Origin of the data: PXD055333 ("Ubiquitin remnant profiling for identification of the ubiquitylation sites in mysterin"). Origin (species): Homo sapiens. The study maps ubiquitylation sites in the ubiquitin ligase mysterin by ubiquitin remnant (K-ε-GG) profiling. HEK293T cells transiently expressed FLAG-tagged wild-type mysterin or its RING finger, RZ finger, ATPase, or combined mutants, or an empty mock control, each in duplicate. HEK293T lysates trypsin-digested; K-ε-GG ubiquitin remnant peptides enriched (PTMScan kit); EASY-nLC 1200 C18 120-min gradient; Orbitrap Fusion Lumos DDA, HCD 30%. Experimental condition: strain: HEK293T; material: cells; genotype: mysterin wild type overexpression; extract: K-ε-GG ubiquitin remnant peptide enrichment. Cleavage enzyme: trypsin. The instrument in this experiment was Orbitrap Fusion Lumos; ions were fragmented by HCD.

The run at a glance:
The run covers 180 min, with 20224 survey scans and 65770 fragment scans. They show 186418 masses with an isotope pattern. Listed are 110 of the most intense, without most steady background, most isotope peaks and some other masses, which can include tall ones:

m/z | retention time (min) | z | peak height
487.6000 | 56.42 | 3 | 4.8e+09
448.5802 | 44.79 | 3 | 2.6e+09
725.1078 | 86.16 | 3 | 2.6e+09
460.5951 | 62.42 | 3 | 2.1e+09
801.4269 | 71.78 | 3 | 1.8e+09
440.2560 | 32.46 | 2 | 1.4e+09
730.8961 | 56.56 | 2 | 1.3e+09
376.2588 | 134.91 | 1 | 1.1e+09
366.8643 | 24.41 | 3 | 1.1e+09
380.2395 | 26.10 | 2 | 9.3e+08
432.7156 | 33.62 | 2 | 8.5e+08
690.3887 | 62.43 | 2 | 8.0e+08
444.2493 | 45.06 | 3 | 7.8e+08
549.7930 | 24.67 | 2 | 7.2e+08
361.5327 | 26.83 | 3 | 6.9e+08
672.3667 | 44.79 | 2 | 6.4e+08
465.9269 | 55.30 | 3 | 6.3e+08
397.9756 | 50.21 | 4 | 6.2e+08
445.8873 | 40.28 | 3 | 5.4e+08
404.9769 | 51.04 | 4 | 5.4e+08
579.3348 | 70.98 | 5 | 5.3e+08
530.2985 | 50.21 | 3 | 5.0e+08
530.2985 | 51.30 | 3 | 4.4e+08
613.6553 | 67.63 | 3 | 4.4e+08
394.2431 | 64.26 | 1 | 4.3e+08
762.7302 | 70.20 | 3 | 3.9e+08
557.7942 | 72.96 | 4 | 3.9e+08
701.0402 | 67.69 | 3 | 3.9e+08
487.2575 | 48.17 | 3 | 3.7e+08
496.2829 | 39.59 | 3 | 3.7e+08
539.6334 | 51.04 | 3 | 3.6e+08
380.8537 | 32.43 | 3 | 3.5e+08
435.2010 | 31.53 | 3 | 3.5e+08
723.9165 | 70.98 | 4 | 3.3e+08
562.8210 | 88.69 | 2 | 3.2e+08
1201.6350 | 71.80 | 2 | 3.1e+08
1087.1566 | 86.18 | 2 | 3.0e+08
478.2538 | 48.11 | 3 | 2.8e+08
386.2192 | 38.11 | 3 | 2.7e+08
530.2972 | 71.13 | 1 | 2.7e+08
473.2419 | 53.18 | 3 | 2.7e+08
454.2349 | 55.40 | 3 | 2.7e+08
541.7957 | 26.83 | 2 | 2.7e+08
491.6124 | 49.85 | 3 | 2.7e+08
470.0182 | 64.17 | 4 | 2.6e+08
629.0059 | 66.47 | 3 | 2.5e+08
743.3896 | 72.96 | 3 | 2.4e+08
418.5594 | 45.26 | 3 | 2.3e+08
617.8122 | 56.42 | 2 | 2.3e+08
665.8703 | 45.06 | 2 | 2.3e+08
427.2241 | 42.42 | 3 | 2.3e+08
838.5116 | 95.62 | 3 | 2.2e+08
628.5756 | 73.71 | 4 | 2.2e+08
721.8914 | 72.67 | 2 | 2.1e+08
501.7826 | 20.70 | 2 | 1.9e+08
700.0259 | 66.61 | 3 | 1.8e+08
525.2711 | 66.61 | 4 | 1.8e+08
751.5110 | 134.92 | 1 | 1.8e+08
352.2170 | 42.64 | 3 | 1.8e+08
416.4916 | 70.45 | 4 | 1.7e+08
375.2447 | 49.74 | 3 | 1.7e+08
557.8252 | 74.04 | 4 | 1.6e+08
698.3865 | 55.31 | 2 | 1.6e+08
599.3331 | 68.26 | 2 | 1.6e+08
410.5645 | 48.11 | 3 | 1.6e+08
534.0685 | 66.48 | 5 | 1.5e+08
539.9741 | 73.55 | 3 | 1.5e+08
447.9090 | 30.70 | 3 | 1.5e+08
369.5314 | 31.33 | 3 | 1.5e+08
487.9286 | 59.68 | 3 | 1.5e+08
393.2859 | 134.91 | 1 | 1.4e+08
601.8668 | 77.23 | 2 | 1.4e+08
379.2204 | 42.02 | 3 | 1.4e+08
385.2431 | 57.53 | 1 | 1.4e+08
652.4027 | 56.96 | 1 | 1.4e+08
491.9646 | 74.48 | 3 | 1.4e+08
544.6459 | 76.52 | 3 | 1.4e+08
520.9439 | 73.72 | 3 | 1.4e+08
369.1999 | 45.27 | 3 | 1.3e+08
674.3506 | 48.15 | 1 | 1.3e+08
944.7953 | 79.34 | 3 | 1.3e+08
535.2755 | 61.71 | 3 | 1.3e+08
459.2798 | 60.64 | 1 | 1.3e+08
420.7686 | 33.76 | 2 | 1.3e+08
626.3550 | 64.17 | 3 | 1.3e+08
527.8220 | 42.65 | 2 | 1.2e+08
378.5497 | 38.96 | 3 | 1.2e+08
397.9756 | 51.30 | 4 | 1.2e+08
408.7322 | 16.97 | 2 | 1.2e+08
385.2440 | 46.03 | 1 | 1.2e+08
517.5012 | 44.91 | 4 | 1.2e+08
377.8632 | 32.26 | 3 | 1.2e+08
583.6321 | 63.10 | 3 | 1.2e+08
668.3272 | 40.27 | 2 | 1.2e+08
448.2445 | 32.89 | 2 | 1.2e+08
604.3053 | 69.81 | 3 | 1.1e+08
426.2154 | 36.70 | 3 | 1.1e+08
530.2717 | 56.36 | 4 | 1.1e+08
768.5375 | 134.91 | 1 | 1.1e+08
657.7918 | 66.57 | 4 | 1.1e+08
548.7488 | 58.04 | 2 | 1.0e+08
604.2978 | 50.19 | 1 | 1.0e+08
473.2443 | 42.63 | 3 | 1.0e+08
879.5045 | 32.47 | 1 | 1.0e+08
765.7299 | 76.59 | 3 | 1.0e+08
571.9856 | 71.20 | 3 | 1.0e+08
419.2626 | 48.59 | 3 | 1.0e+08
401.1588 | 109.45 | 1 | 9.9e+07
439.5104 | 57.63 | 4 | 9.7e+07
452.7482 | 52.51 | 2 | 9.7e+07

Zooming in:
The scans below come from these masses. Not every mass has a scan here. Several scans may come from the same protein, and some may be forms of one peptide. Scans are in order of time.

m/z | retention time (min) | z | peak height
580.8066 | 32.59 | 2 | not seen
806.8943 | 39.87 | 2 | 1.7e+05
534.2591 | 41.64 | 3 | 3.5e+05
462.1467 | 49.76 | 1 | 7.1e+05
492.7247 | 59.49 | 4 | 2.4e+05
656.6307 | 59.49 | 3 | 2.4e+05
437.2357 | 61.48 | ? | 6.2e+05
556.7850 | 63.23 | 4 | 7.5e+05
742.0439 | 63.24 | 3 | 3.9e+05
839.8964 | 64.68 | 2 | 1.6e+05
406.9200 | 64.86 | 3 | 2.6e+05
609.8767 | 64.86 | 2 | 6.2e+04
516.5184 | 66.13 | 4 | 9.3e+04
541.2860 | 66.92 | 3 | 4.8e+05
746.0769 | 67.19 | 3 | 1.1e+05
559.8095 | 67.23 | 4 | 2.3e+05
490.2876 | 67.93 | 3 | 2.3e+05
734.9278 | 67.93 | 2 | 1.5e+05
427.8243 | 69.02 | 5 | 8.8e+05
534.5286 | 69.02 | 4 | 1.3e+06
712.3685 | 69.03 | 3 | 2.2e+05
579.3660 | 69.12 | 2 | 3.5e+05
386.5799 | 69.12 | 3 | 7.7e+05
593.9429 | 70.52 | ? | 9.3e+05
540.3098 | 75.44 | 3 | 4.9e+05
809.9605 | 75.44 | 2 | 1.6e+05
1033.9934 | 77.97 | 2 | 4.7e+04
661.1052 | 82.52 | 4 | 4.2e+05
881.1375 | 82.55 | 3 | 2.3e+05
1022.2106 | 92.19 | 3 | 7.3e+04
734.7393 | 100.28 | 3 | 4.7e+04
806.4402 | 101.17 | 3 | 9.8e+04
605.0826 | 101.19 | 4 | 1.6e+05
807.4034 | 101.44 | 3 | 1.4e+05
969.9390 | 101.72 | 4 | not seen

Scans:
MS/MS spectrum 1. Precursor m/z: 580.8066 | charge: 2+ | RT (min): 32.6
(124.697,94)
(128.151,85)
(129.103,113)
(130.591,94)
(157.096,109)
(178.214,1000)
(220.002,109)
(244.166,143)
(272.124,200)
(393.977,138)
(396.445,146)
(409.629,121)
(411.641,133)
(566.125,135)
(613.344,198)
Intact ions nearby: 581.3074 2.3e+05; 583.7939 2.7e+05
ID: GVDYIHSK(gg)K [0.85]; alternatively anything else [0.15]
Fragment annotation:
- y4, 613.344
- b2, 157.096
- b3, 272.124
- a2, 129.103

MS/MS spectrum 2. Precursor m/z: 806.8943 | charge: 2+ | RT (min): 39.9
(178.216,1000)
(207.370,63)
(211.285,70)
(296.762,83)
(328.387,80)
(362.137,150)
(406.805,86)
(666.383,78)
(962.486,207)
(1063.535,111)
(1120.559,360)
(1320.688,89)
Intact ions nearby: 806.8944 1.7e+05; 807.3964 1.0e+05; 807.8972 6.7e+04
ID: EYSIGTGSTK(gg)QEAK [0.80]; alternatively EYSIGTGSTKQEAK(gg) [0.05]
Positional isomers that this scan does not fully resolve.
Fragment annotation (first sequence):
- y8, 962.486
- y9, 1063.535
- y10, 1120.559
- y12, 1320.688
- b3-H2O, 362.137

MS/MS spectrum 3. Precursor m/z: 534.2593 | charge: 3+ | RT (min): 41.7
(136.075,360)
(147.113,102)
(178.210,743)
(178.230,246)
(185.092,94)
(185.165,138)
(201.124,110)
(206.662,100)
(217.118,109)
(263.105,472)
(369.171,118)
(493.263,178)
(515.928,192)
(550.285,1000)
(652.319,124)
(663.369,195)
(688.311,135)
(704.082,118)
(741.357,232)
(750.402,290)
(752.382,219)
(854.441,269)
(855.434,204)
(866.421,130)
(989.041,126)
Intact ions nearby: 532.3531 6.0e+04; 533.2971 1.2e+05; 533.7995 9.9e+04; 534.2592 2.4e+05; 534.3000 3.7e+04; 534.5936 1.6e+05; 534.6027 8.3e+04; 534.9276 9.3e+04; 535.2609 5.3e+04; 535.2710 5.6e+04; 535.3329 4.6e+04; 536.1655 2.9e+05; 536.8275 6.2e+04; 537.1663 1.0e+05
ID: MGQK(gg)EYSIGTGSTK [0.90]
Fragment annotation:
- y1, 147.113
- y5, 493.263
- y6, 550.285
- y7, 663.369
- y8, 750.402
- b5, 688.311
- Imm-Y, 136.075

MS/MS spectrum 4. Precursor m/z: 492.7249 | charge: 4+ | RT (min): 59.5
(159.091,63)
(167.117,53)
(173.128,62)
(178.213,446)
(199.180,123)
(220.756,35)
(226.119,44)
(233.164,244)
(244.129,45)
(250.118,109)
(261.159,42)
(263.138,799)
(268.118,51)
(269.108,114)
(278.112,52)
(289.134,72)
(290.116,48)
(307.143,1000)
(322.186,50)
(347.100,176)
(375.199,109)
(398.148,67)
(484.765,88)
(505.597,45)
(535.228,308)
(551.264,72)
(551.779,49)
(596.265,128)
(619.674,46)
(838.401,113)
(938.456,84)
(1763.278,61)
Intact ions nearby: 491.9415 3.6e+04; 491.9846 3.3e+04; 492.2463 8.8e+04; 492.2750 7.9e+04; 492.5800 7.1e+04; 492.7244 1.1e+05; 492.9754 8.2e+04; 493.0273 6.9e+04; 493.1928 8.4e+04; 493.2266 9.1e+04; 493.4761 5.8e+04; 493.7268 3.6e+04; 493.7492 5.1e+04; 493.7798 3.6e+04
ID: MHESMK(gg)LFDSIC(cam)NNK [0.90]
Fragment annotation:
- y2, 261.159
- y3, 375.199
- y4, 535.228
- y4^2+, 268.118
- b2, 269.108
- b3, 398.148
- y2-NH3, 244.129

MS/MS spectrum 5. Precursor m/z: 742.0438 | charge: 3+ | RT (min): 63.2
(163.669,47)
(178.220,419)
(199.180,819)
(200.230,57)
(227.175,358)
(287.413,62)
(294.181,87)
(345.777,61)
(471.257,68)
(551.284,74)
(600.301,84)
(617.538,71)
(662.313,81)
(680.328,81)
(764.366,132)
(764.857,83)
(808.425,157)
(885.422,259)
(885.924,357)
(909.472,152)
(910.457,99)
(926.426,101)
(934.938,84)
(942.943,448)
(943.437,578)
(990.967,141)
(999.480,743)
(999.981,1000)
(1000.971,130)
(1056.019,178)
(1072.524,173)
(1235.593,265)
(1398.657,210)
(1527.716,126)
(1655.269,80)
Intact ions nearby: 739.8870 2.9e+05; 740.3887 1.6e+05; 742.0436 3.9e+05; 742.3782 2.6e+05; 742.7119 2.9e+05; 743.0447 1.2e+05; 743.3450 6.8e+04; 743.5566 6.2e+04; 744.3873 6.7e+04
ID: IIIDK(gg)EYYYTKEEQFK [0.99]
Fragment annotation:
- y2, 294.181
- y4, 551.284
- y5, 680.328
- y6, 808.425
- y7, 909.472
- y8, 1072.524
- y9, 1235.593
- y10, 1398.657
- y11, 1527.716
- y11^2+, 764.366
- y12^2+, 885.422
- y13^2+, 942.943
- y14^2+, 999.480
- y15^2+, 1056.019
- b2, 227.175
- y5-H2O, 662.313
- y14-NH3^2+, 990.967
- a2, 199.180
- internal IDK(gg), 471.257
- internal IDK(gg)E, 600.301
- y12^2+ iso1, 885.924
- y13^2+ iso1, 943.437
- y14^2+ iso1, 999.981

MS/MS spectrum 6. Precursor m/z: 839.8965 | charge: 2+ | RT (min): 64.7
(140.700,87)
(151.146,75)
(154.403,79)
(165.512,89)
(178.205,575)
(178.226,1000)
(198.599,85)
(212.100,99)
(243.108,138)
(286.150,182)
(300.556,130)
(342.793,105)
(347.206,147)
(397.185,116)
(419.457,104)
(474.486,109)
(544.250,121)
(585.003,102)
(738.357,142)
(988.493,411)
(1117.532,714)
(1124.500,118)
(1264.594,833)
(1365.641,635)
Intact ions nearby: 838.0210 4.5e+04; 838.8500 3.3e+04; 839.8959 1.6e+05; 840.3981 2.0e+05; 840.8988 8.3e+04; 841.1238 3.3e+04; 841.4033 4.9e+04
ID: not identified

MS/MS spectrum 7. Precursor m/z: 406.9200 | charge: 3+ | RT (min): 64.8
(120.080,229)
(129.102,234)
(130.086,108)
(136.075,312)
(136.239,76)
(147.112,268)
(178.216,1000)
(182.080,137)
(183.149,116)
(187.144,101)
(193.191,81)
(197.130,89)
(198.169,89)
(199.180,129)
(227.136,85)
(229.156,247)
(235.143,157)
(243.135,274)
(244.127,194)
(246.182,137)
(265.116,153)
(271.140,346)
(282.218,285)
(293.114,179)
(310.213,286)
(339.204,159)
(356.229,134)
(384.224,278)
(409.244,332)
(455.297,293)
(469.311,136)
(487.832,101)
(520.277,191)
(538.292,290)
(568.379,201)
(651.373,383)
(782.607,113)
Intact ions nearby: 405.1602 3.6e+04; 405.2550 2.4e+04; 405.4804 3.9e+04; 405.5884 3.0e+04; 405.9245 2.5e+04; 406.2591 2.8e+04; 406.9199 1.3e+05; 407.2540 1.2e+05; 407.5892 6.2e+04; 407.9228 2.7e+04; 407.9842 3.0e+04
ID: VK(gg)LILEYVK [0.99]
Fragment annotation:
- y1, 147.112
- y2, 246.182
- y3, 409.244
- y4, 538.292
- y5, 651.373
- b3, 455.297
- b4, 568.379
- y1-H2O, 129.102
- y1-NH3, 130.086
- y2-NH3, 229.156
- y4-H2O, 520.277
- internal K(gg)LI, 469.311
- Imm-Y, 136.075

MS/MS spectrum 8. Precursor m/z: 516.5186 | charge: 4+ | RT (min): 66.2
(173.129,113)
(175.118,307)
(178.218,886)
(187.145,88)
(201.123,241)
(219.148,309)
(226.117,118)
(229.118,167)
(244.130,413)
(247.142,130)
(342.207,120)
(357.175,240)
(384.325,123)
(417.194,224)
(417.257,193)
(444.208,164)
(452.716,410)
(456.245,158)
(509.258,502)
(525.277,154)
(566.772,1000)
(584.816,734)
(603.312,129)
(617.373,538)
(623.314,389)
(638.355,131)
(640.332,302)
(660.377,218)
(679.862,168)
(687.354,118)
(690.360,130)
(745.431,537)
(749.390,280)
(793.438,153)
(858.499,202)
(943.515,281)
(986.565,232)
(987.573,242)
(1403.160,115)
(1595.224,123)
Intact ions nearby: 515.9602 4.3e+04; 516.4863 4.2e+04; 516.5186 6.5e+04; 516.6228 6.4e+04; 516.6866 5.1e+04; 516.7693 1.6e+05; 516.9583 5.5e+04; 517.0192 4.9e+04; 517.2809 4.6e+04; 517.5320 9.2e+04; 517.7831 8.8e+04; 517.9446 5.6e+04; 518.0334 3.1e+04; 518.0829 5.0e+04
ID: EGK(gg)LYLIDLAGSEDNRR [0.90]
Fragment annotation:
- y1, 175.118
- y7^2+, 417.194
- y8^2+, 452.716
- y9^2+, 509.258
- y10^2+, 566.772
- y11^2+, 623.314
- y12^2+, 679.862
- y8-NH3^2+, 444.208
- b5-H2O, 687.354
- internal DLAG, 357.175

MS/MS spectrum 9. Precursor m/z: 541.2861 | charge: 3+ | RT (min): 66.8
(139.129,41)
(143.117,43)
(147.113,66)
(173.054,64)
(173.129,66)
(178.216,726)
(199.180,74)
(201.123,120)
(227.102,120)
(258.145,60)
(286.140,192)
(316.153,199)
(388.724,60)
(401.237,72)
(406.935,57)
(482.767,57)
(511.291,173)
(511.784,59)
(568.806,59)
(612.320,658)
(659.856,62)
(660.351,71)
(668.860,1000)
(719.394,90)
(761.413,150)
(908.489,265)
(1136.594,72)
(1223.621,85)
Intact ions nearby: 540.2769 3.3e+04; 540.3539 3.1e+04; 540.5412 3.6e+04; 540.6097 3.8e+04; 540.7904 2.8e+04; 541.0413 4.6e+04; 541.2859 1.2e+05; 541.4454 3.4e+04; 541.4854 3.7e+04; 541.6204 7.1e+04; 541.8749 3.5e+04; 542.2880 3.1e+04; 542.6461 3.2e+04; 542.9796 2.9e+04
ID: DGIISDIFDKK(gg)EK [0.50]; alternatively DGIISDIFDK(gg)KEK [0.45]
Positional isomers that this scan does not fully resolve.
Fragment annotation (first sequence):
- y1, 147.113
- y5, 761.413
- y6, 908.489
- y7^2+, 511.291
- y8, 1136.594
- y8^2+, 568.806
- y9, 1223.621
- y9^2+, 612.320
- y10^2+, 668.860
- b2, 173.054
- b3, 286.140
- y10-H2O^2+, 659.856
- y10-NH3^2+, 660.351
- a3, 258.145
- internal IS-CO, 173.129
- internal IS, 201.123
- internal ISD, 316.153

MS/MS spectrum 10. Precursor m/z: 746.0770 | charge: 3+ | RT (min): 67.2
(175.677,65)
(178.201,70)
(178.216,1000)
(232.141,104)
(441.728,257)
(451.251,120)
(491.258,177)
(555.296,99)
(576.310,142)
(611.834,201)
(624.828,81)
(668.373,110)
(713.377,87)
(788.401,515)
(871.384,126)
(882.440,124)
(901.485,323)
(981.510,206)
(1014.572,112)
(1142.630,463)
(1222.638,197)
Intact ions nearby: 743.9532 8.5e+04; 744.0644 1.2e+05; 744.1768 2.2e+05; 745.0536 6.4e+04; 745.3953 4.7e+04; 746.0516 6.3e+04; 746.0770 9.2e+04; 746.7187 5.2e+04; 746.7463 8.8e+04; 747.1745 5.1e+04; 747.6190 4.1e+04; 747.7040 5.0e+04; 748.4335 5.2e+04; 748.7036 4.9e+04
ID: SQEGRPVQVIGALIGK(gg)QEGR [0.90]
Fragment annotation:
- y2, 232.141
- y6, 788.401
- y7, 901.485
- y7^2+, 451.251
- y8, 1014.572
- y10, 1142.630
- b8, 882.440
- b8^2+, 441.728
- b9, 981.510
- b9^2+, 491.258
- b11^2+, 576.310
- b12, 1222.638
- b12^2+, 611.834
- b13^2+, 668.373
- y5-H2O, 713.377

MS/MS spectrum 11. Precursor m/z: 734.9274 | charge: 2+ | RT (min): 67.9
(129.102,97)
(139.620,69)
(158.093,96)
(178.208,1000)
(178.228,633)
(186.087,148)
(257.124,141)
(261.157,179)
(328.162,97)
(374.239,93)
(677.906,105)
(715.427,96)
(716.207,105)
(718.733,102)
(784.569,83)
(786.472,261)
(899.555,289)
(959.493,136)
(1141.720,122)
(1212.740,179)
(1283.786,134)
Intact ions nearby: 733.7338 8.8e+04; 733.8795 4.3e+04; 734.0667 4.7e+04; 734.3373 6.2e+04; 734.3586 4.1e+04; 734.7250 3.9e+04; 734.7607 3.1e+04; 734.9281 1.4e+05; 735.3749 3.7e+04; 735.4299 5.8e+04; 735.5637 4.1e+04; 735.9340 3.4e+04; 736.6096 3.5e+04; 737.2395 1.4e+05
ID: NAAAK(gg)LAVEILNK [0.99]
Fragment annotation:
- y2, 261.157
- y3, 374.239
- y6, 715.427
- y7, 786.472
- y8, 899.555
- y10, 1212.740
- y11, 1283.786
- y12^2+, 677.906
- b2, 186.087
- b3, 257.124
- b4, 328.162
- y1-H2O, 129.102
- a2, 158.093

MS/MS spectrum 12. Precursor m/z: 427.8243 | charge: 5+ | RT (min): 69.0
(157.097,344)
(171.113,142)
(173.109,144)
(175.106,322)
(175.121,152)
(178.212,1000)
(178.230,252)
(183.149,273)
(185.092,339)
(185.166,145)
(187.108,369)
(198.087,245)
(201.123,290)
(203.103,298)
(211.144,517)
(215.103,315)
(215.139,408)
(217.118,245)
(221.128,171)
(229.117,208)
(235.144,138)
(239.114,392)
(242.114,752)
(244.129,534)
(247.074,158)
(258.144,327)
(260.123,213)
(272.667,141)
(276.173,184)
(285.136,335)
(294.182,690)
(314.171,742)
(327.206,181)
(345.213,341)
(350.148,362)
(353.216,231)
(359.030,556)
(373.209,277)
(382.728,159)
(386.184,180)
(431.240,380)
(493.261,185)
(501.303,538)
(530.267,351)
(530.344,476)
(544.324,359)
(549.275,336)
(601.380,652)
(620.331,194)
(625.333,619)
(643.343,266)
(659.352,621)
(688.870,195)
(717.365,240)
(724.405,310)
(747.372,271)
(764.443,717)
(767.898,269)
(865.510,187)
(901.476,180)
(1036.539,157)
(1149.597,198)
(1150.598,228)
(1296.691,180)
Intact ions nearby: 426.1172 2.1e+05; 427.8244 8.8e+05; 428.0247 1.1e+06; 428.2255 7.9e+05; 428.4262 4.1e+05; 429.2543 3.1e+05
ID: TTGIVETHFTFK(gg)DLHFK [0.99]
Fragment annotation:
- y2, 294.182
- y3, 431.240
- y4, 544.324
- y4^2+, 272.667
- y5, 659.352
- y6, 901.476
- y8, 1149.597
- y9, 1296.691
- y10^2+, 717.365
- y11^2+, 767.898
- b2, 203.103
- b3, 260.123
- b4, 373.209
- y2-H2O, 276.173
- b2-H2O, 185.092
- b3-H2O, 242.114
- a2, 175.106
- a4, 345.213
- internal THF, 386.184
- y8 iso1, 1150.598

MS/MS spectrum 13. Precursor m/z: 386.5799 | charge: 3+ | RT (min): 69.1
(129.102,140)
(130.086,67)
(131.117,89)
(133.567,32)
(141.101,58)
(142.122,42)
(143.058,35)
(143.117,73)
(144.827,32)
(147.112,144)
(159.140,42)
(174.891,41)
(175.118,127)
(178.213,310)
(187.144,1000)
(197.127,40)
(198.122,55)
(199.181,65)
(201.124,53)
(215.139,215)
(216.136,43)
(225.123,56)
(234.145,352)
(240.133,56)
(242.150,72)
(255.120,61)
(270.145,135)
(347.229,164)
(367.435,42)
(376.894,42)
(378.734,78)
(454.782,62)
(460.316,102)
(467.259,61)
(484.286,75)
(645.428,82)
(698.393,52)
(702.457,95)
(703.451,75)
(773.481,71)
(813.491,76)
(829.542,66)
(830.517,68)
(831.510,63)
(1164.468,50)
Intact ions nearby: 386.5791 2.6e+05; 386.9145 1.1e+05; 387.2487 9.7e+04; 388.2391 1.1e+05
ID: TLLQK(gg)LLSK [0.99]
Fragment annotation:
- y1, 147.112
- y2, 234.145
- y3, 347.229
- y4, 460.316
- y5, 702.457
- y6, 830.517
- b2, 215.139
- y1-H2O, 129.102
- y1-NH3, 130.086
- y2-H2O, 216.136
- y6-NH3, 813.491
- b2-H2O, 197.127
- a2, 187.144
- internal LS, 201.124
- internal LQ, 242.150
- internal LQK(gg), 484.286

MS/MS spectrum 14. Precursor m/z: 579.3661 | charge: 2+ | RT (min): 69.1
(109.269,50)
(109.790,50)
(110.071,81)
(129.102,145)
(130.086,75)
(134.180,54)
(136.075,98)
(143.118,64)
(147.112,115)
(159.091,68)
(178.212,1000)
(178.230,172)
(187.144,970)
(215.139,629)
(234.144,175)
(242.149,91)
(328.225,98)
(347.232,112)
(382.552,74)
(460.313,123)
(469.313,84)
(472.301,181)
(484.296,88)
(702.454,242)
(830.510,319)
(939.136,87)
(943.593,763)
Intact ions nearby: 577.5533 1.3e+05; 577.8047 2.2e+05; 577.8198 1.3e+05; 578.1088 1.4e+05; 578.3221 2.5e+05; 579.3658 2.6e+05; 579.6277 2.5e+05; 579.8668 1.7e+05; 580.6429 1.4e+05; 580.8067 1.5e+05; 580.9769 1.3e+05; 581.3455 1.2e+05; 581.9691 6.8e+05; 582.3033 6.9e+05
Same neutral mass as scan 13, at another charge and at about the same time. Shared peaks include that scan's b2, y1, y2, y3, y4, y5 and y6.
ID: TLLQK(gg)LLSK [0.99]
Fragment annotation:
- y1, 147.112
- y2, 234.144
- y3, 347.232
- y4, 460.313
- y5, 702.454
- y6, 830.510
- y7, 943.593
- y7^2+, 472.301
- b2, 215.139
- b3, 328.225
- y1-H2O, 129.102
- y1-NH3, 130.086
- a2, 187.144
- internal LQ, 242.149
- internal K(gg)LL, 469.313

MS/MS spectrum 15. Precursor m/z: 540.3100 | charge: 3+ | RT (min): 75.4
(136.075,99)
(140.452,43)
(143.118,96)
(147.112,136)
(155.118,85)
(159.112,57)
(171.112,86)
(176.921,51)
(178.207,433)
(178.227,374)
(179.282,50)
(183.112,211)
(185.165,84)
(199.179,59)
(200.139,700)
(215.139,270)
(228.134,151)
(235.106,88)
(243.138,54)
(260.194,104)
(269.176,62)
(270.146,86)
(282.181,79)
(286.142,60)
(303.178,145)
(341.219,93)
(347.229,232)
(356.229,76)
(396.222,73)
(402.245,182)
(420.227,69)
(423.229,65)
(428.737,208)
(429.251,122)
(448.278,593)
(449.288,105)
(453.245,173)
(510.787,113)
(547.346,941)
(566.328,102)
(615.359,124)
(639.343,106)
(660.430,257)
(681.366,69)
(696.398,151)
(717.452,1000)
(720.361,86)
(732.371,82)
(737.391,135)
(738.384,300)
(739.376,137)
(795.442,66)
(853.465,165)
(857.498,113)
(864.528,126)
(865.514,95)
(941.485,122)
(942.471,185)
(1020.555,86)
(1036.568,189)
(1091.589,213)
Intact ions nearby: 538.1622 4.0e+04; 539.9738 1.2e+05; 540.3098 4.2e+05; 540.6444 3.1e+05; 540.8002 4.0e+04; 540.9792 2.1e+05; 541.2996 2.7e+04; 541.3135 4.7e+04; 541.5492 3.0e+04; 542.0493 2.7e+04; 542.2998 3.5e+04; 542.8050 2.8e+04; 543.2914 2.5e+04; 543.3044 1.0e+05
ID: QVK(gg)IGDFGLVTSLK [0.99]
Fragment annotation:
- y1, 147.112
- y2, 260.194
- y3, 347.229
- y4, 448.278
- y5, 547.346
- y6, 660.430
- y7, 717.452
- y8, 864.528
- y10, 1036.568
- y12^2+, 696.398
- b2, 228.134
- b3-NH3, 453.245
- b4-NH3, 566.328
- b6-H2O, 737.391
- b6-NH3, 738.384
- b8-H2O, 941.485
- b8-NH3, 942.471
- a2, 200.139
- internal IG-CO, 143.118
- internal IG, 171.112
- internal IGD, 286.142
- internal K(gg)I, 356.229

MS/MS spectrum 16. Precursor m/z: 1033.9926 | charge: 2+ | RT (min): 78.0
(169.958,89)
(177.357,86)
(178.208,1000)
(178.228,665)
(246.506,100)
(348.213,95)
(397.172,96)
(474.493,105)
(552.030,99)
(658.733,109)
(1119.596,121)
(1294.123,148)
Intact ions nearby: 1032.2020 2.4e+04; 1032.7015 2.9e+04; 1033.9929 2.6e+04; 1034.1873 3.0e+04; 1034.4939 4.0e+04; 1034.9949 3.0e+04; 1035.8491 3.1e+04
ID: (pyro)-QDLGFFQETK(gg)TGELNSR [0.60]; alternatively anything else [0.40]
Fragment annotation:
- y9, 1119.596
- b4, 397.172

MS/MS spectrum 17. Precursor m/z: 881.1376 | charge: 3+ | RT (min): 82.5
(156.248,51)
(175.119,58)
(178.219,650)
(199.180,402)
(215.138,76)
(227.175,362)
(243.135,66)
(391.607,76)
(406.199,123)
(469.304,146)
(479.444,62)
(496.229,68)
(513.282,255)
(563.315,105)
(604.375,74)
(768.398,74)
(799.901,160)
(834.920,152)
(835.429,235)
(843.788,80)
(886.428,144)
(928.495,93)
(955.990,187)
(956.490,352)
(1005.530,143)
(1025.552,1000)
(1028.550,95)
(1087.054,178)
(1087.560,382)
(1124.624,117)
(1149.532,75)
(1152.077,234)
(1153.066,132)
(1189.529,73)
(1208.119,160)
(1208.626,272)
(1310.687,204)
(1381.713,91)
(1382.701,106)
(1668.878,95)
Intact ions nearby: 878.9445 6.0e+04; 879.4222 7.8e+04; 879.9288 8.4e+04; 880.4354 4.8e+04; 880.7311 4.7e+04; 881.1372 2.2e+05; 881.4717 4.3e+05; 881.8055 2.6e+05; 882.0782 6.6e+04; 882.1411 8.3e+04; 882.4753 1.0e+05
ID: LILEYVK(gg)ASEAGEVPFNHEILR [0.99]
Fragment annotation:
- y1, 175.119
- y7, 928.495
- y8, 1025.552
- y8^2+, 513.282
- y9, 1124.624
- y11, 1310.687
- y12, 1381.713
- y15^2+, 834.920
- y16^2+, 955.990
- y17^2+, 1005.530
- y18^2+, 1087.054
- y20^2+, 1208.119
- b2, 227.175
- b4, 469.304
- a2, 199.180
- internal LE-CO, 215.138
- internal LE, 243.135
- internal LEY, 406.199
- internal PFNH, 496.229
- y15^2+ iso1, 835.429
- y16^2+ iso1, 956.490
- y18^2+ iso1, 1087.560
- y20^2+ iso1, 1208.626

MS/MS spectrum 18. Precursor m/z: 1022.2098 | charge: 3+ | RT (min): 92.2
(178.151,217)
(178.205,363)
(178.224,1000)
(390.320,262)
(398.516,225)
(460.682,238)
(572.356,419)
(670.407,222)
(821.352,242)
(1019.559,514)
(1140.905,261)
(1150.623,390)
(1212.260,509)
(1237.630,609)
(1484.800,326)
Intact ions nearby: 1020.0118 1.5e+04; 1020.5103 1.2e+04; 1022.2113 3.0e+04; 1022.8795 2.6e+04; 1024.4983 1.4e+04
ID: K(gg)AVSPLLLTTTNSSEGLSMGNYIGLINR as its M+1 isotope [0.60]; alternatively anything else [0.40]
Fragment annotation:
- y5, 572.356
- y9, 1019.559
- y10, 1150.623
- y11, 1237.630

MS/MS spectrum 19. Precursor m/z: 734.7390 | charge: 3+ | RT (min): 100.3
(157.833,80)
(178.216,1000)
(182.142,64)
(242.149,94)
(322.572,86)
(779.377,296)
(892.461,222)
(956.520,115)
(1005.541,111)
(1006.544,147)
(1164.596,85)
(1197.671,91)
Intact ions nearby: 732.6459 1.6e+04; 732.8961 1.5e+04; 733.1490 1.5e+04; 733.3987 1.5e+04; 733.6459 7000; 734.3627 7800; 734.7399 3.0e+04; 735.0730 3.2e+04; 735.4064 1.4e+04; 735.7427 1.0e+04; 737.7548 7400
ID: (pyro)-QLAAK(gg)LAYLQILSEETSVK [0.60]; alternatively anything else [0.40]
Fragment annotation:
- y7, 779.377
- y8, 892.461
- y9, 1005.541
- b8, 956.520
- b10, 1197.671

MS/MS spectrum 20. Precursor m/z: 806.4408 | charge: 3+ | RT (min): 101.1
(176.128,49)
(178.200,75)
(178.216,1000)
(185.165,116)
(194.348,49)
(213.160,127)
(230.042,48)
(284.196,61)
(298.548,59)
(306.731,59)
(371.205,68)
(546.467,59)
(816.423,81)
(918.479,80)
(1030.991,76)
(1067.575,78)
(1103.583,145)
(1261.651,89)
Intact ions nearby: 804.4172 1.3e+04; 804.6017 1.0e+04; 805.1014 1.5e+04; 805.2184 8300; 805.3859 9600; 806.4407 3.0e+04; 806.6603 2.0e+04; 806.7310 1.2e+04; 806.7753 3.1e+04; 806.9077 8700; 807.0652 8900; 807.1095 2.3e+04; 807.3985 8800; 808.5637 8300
ID: VLALELFEQITK(gg)GVDYIHSK [0.90]
Fragment annotation:
- y3, 371.205
- y8, 918.479
- y10, 1261.651
- y13^2+, 816.423
- y17^2+, 1067.575
- b2, 213.160
- b3, 284.196
- a2, 185.165

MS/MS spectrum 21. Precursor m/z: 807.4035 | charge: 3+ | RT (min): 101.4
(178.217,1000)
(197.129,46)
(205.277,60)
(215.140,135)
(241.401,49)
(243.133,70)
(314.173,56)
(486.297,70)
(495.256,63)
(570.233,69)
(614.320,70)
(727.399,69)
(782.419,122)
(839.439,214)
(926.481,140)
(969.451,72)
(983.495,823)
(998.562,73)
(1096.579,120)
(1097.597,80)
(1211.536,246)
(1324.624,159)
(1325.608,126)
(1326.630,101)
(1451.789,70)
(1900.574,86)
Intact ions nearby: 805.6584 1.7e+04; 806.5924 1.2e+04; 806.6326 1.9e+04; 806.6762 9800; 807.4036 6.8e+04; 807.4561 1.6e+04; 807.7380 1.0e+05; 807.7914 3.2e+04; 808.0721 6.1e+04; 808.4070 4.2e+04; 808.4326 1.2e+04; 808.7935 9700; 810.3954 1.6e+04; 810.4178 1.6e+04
ID: FGMDFK(gg)EIELIGSGGFGQVFK [0.90]
Fragment annotation:
- y3^2+, 197.129
- y7, 782.419
- y8, 839.439
- y9, 926.481
- y10, 983.495
- y11, 1096.579
- y14, 1451.789
- b9, 1211.536
- b10, 1324.624
- internal EI-CO, 215.140
- internal EI, 243.133

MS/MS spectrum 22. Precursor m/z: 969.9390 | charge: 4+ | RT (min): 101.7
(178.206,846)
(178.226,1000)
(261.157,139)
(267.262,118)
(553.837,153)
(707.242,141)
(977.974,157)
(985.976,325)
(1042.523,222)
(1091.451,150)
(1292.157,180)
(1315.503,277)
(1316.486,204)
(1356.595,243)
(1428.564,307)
ID: TDFYDQC(cam)NDVGLMAYLGTITK(gg)TC(cam)NTMNQFVNK [0.60]; alternatively anything else [0.40]
Fragment annotation:
- y2, 261.157
- y11, 1356.595
- y16^2+, 985.976
- y17^2+, 1042.523
- b11, 1315.503
- b12, 1428.564

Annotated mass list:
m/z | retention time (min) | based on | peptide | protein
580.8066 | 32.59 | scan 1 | GVDYIHSK(gg)K | EIF2AK2
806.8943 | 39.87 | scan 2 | EYSIGTGSTK(gg)QEAK (site uncertain) | EIF2AK2
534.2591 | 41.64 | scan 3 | MGQK(gg)EYSIGTGSTK | EIF2AK2
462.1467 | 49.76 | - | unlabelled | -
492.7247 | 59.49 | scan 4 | MHESMK(gg)LFDSIC(cam)NNK | GNAI1 (or a close relative)
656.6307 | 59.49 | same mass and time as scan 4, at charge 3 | MHESMK(gg)LFDSIC(cam)NNK | GNAI1 (or a close relative)
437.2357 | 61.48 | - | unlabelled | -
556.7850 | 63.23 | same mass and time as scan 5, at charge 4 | IIIDK(gg)EYYYTKEEQFK | COPS6
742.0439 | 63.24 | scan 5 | IIIDK(gg)EYYYTKEEQFK | COPS6
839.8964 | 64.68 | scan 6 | unlabelled | -
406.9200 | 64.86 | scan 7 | VK(gg)LILEYVK | COPS6
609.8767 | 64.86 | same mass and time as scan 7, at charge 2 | VK(gg)LILEYVK | COPS6
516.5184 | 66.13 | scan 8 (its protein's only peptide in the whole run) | EGK(gg)LYLIDLAGSEDNRR | KIF22 (rests on one peptide)
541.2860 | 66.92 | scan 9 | DGIISDIFDKK(gg)EK (site uncertain) | EIF2AK2
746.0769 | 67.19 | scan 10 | SQEGRPVQVIGALIGK(gg)QEGR | COPS6
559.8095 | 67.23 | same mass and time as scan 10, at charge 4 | SQEGRPVQVIGALIGK(gg)QEGR | COPS6
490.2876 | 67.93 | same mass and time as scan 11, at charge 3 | NAAAK(gg)LAVEILNK | EIF2AK2
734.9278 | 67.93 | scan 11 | NAAAK(gg)LAVEILNK | EIF2AK2
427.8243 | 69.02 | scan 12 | TTGIVETHFTFK(gg)DLHFK | GNAI1 (or a close relative)
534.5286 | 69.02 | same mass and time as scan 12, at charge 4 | TTGIVETHFTFK(gg)DLHFK | GNAI1 (or a close relative)
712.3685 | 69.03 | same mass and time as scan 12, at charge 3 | TTGIVETHFTFK(gg)DLHFK | GNAI1 (or a close relative)
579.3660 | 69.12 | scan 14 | TLLQK(gg)LLSK | EIF2AK2
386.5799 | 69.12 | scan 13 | TLLQK(gg)LLSK | EIF2AK2
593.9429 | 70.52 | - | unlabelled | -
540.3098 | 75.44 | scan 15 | QVK(gg)IGDFGLVTSLK | EIF2AK2
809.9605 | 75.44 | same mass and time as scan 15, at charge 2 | QVK(gg)IGDFGLVTSLK | EIF2AK2
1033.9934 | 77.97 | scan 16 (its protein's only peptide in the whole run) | (pyro)-QDLGFFQETK(gg)TGELNSR (uncertain) | TAP2, if the peptide is right (rests on one peptide)
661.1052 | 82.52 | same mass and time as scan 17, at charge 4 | LILEYVK(gg)ASEAGEVPFNHEILR | COPS6
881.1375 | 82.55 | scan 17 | LILEYVK(gg)ASEAGEVPFNHEILR | COPS6
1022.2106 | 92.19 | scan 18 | K(gg)AVSPLLLTTTNSSEGLSMGNYIGLINR as its M+1 isotope (uncertain) | EIF2AK2, if the peptide is right
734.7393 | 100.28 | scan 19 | (pyro)-QLAAK(gg)LAYLQILSEETSVK (uncertain) | EIF2AK2, if the peptide is right
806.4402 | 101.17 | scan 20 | VLALELFEQITK(gg)GVDYIHSK | EIF2AK2
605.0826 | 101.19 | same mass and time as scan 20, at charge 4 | VLALELFEQITK(gg)GVDYIHSK | EIF2AK2
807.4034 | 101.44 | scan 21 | FGMDFK(gg)EIELIGSGGFGQVFK | EIF2AK2
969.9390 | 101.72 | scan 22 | TDFYDQC(cam)NDVGLMAYLGTITK(gg)TC(cam)NTMNQFVNK (uncertain) | COPS6, if the peptide is right

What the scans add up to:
- Scans 1, 2, 3, 9, 11, 13, 14, 15, 20 and 21: 9 peptides of Interferon-induced, double-stranded RNA-activated protein kinase (EIF2AK2, P19525). These scans cover residues 65-77, 137-154, 263-283, 389-409, 427-440 and 500-521 of its 551 residues. Scans 18 and 19 may belong here too.
- Scans 4 and 12: 2 peptides of Guanine nucleotide-binding protein G(i) subunit alpha-1 (GNAI1, P63096). These scans cover residues 181-197 and 243-257 of its 354 residues. Each could also come from a close relative.
- Scans 5, 7, 10 and 17: 4 peptides of COP9 signalosome complex subunit 6 (COPS6, Q7L5N1). These scans cover residues 60-79, 98-113 and 235-258 of its 327 residues. Scan 22 may belong here too.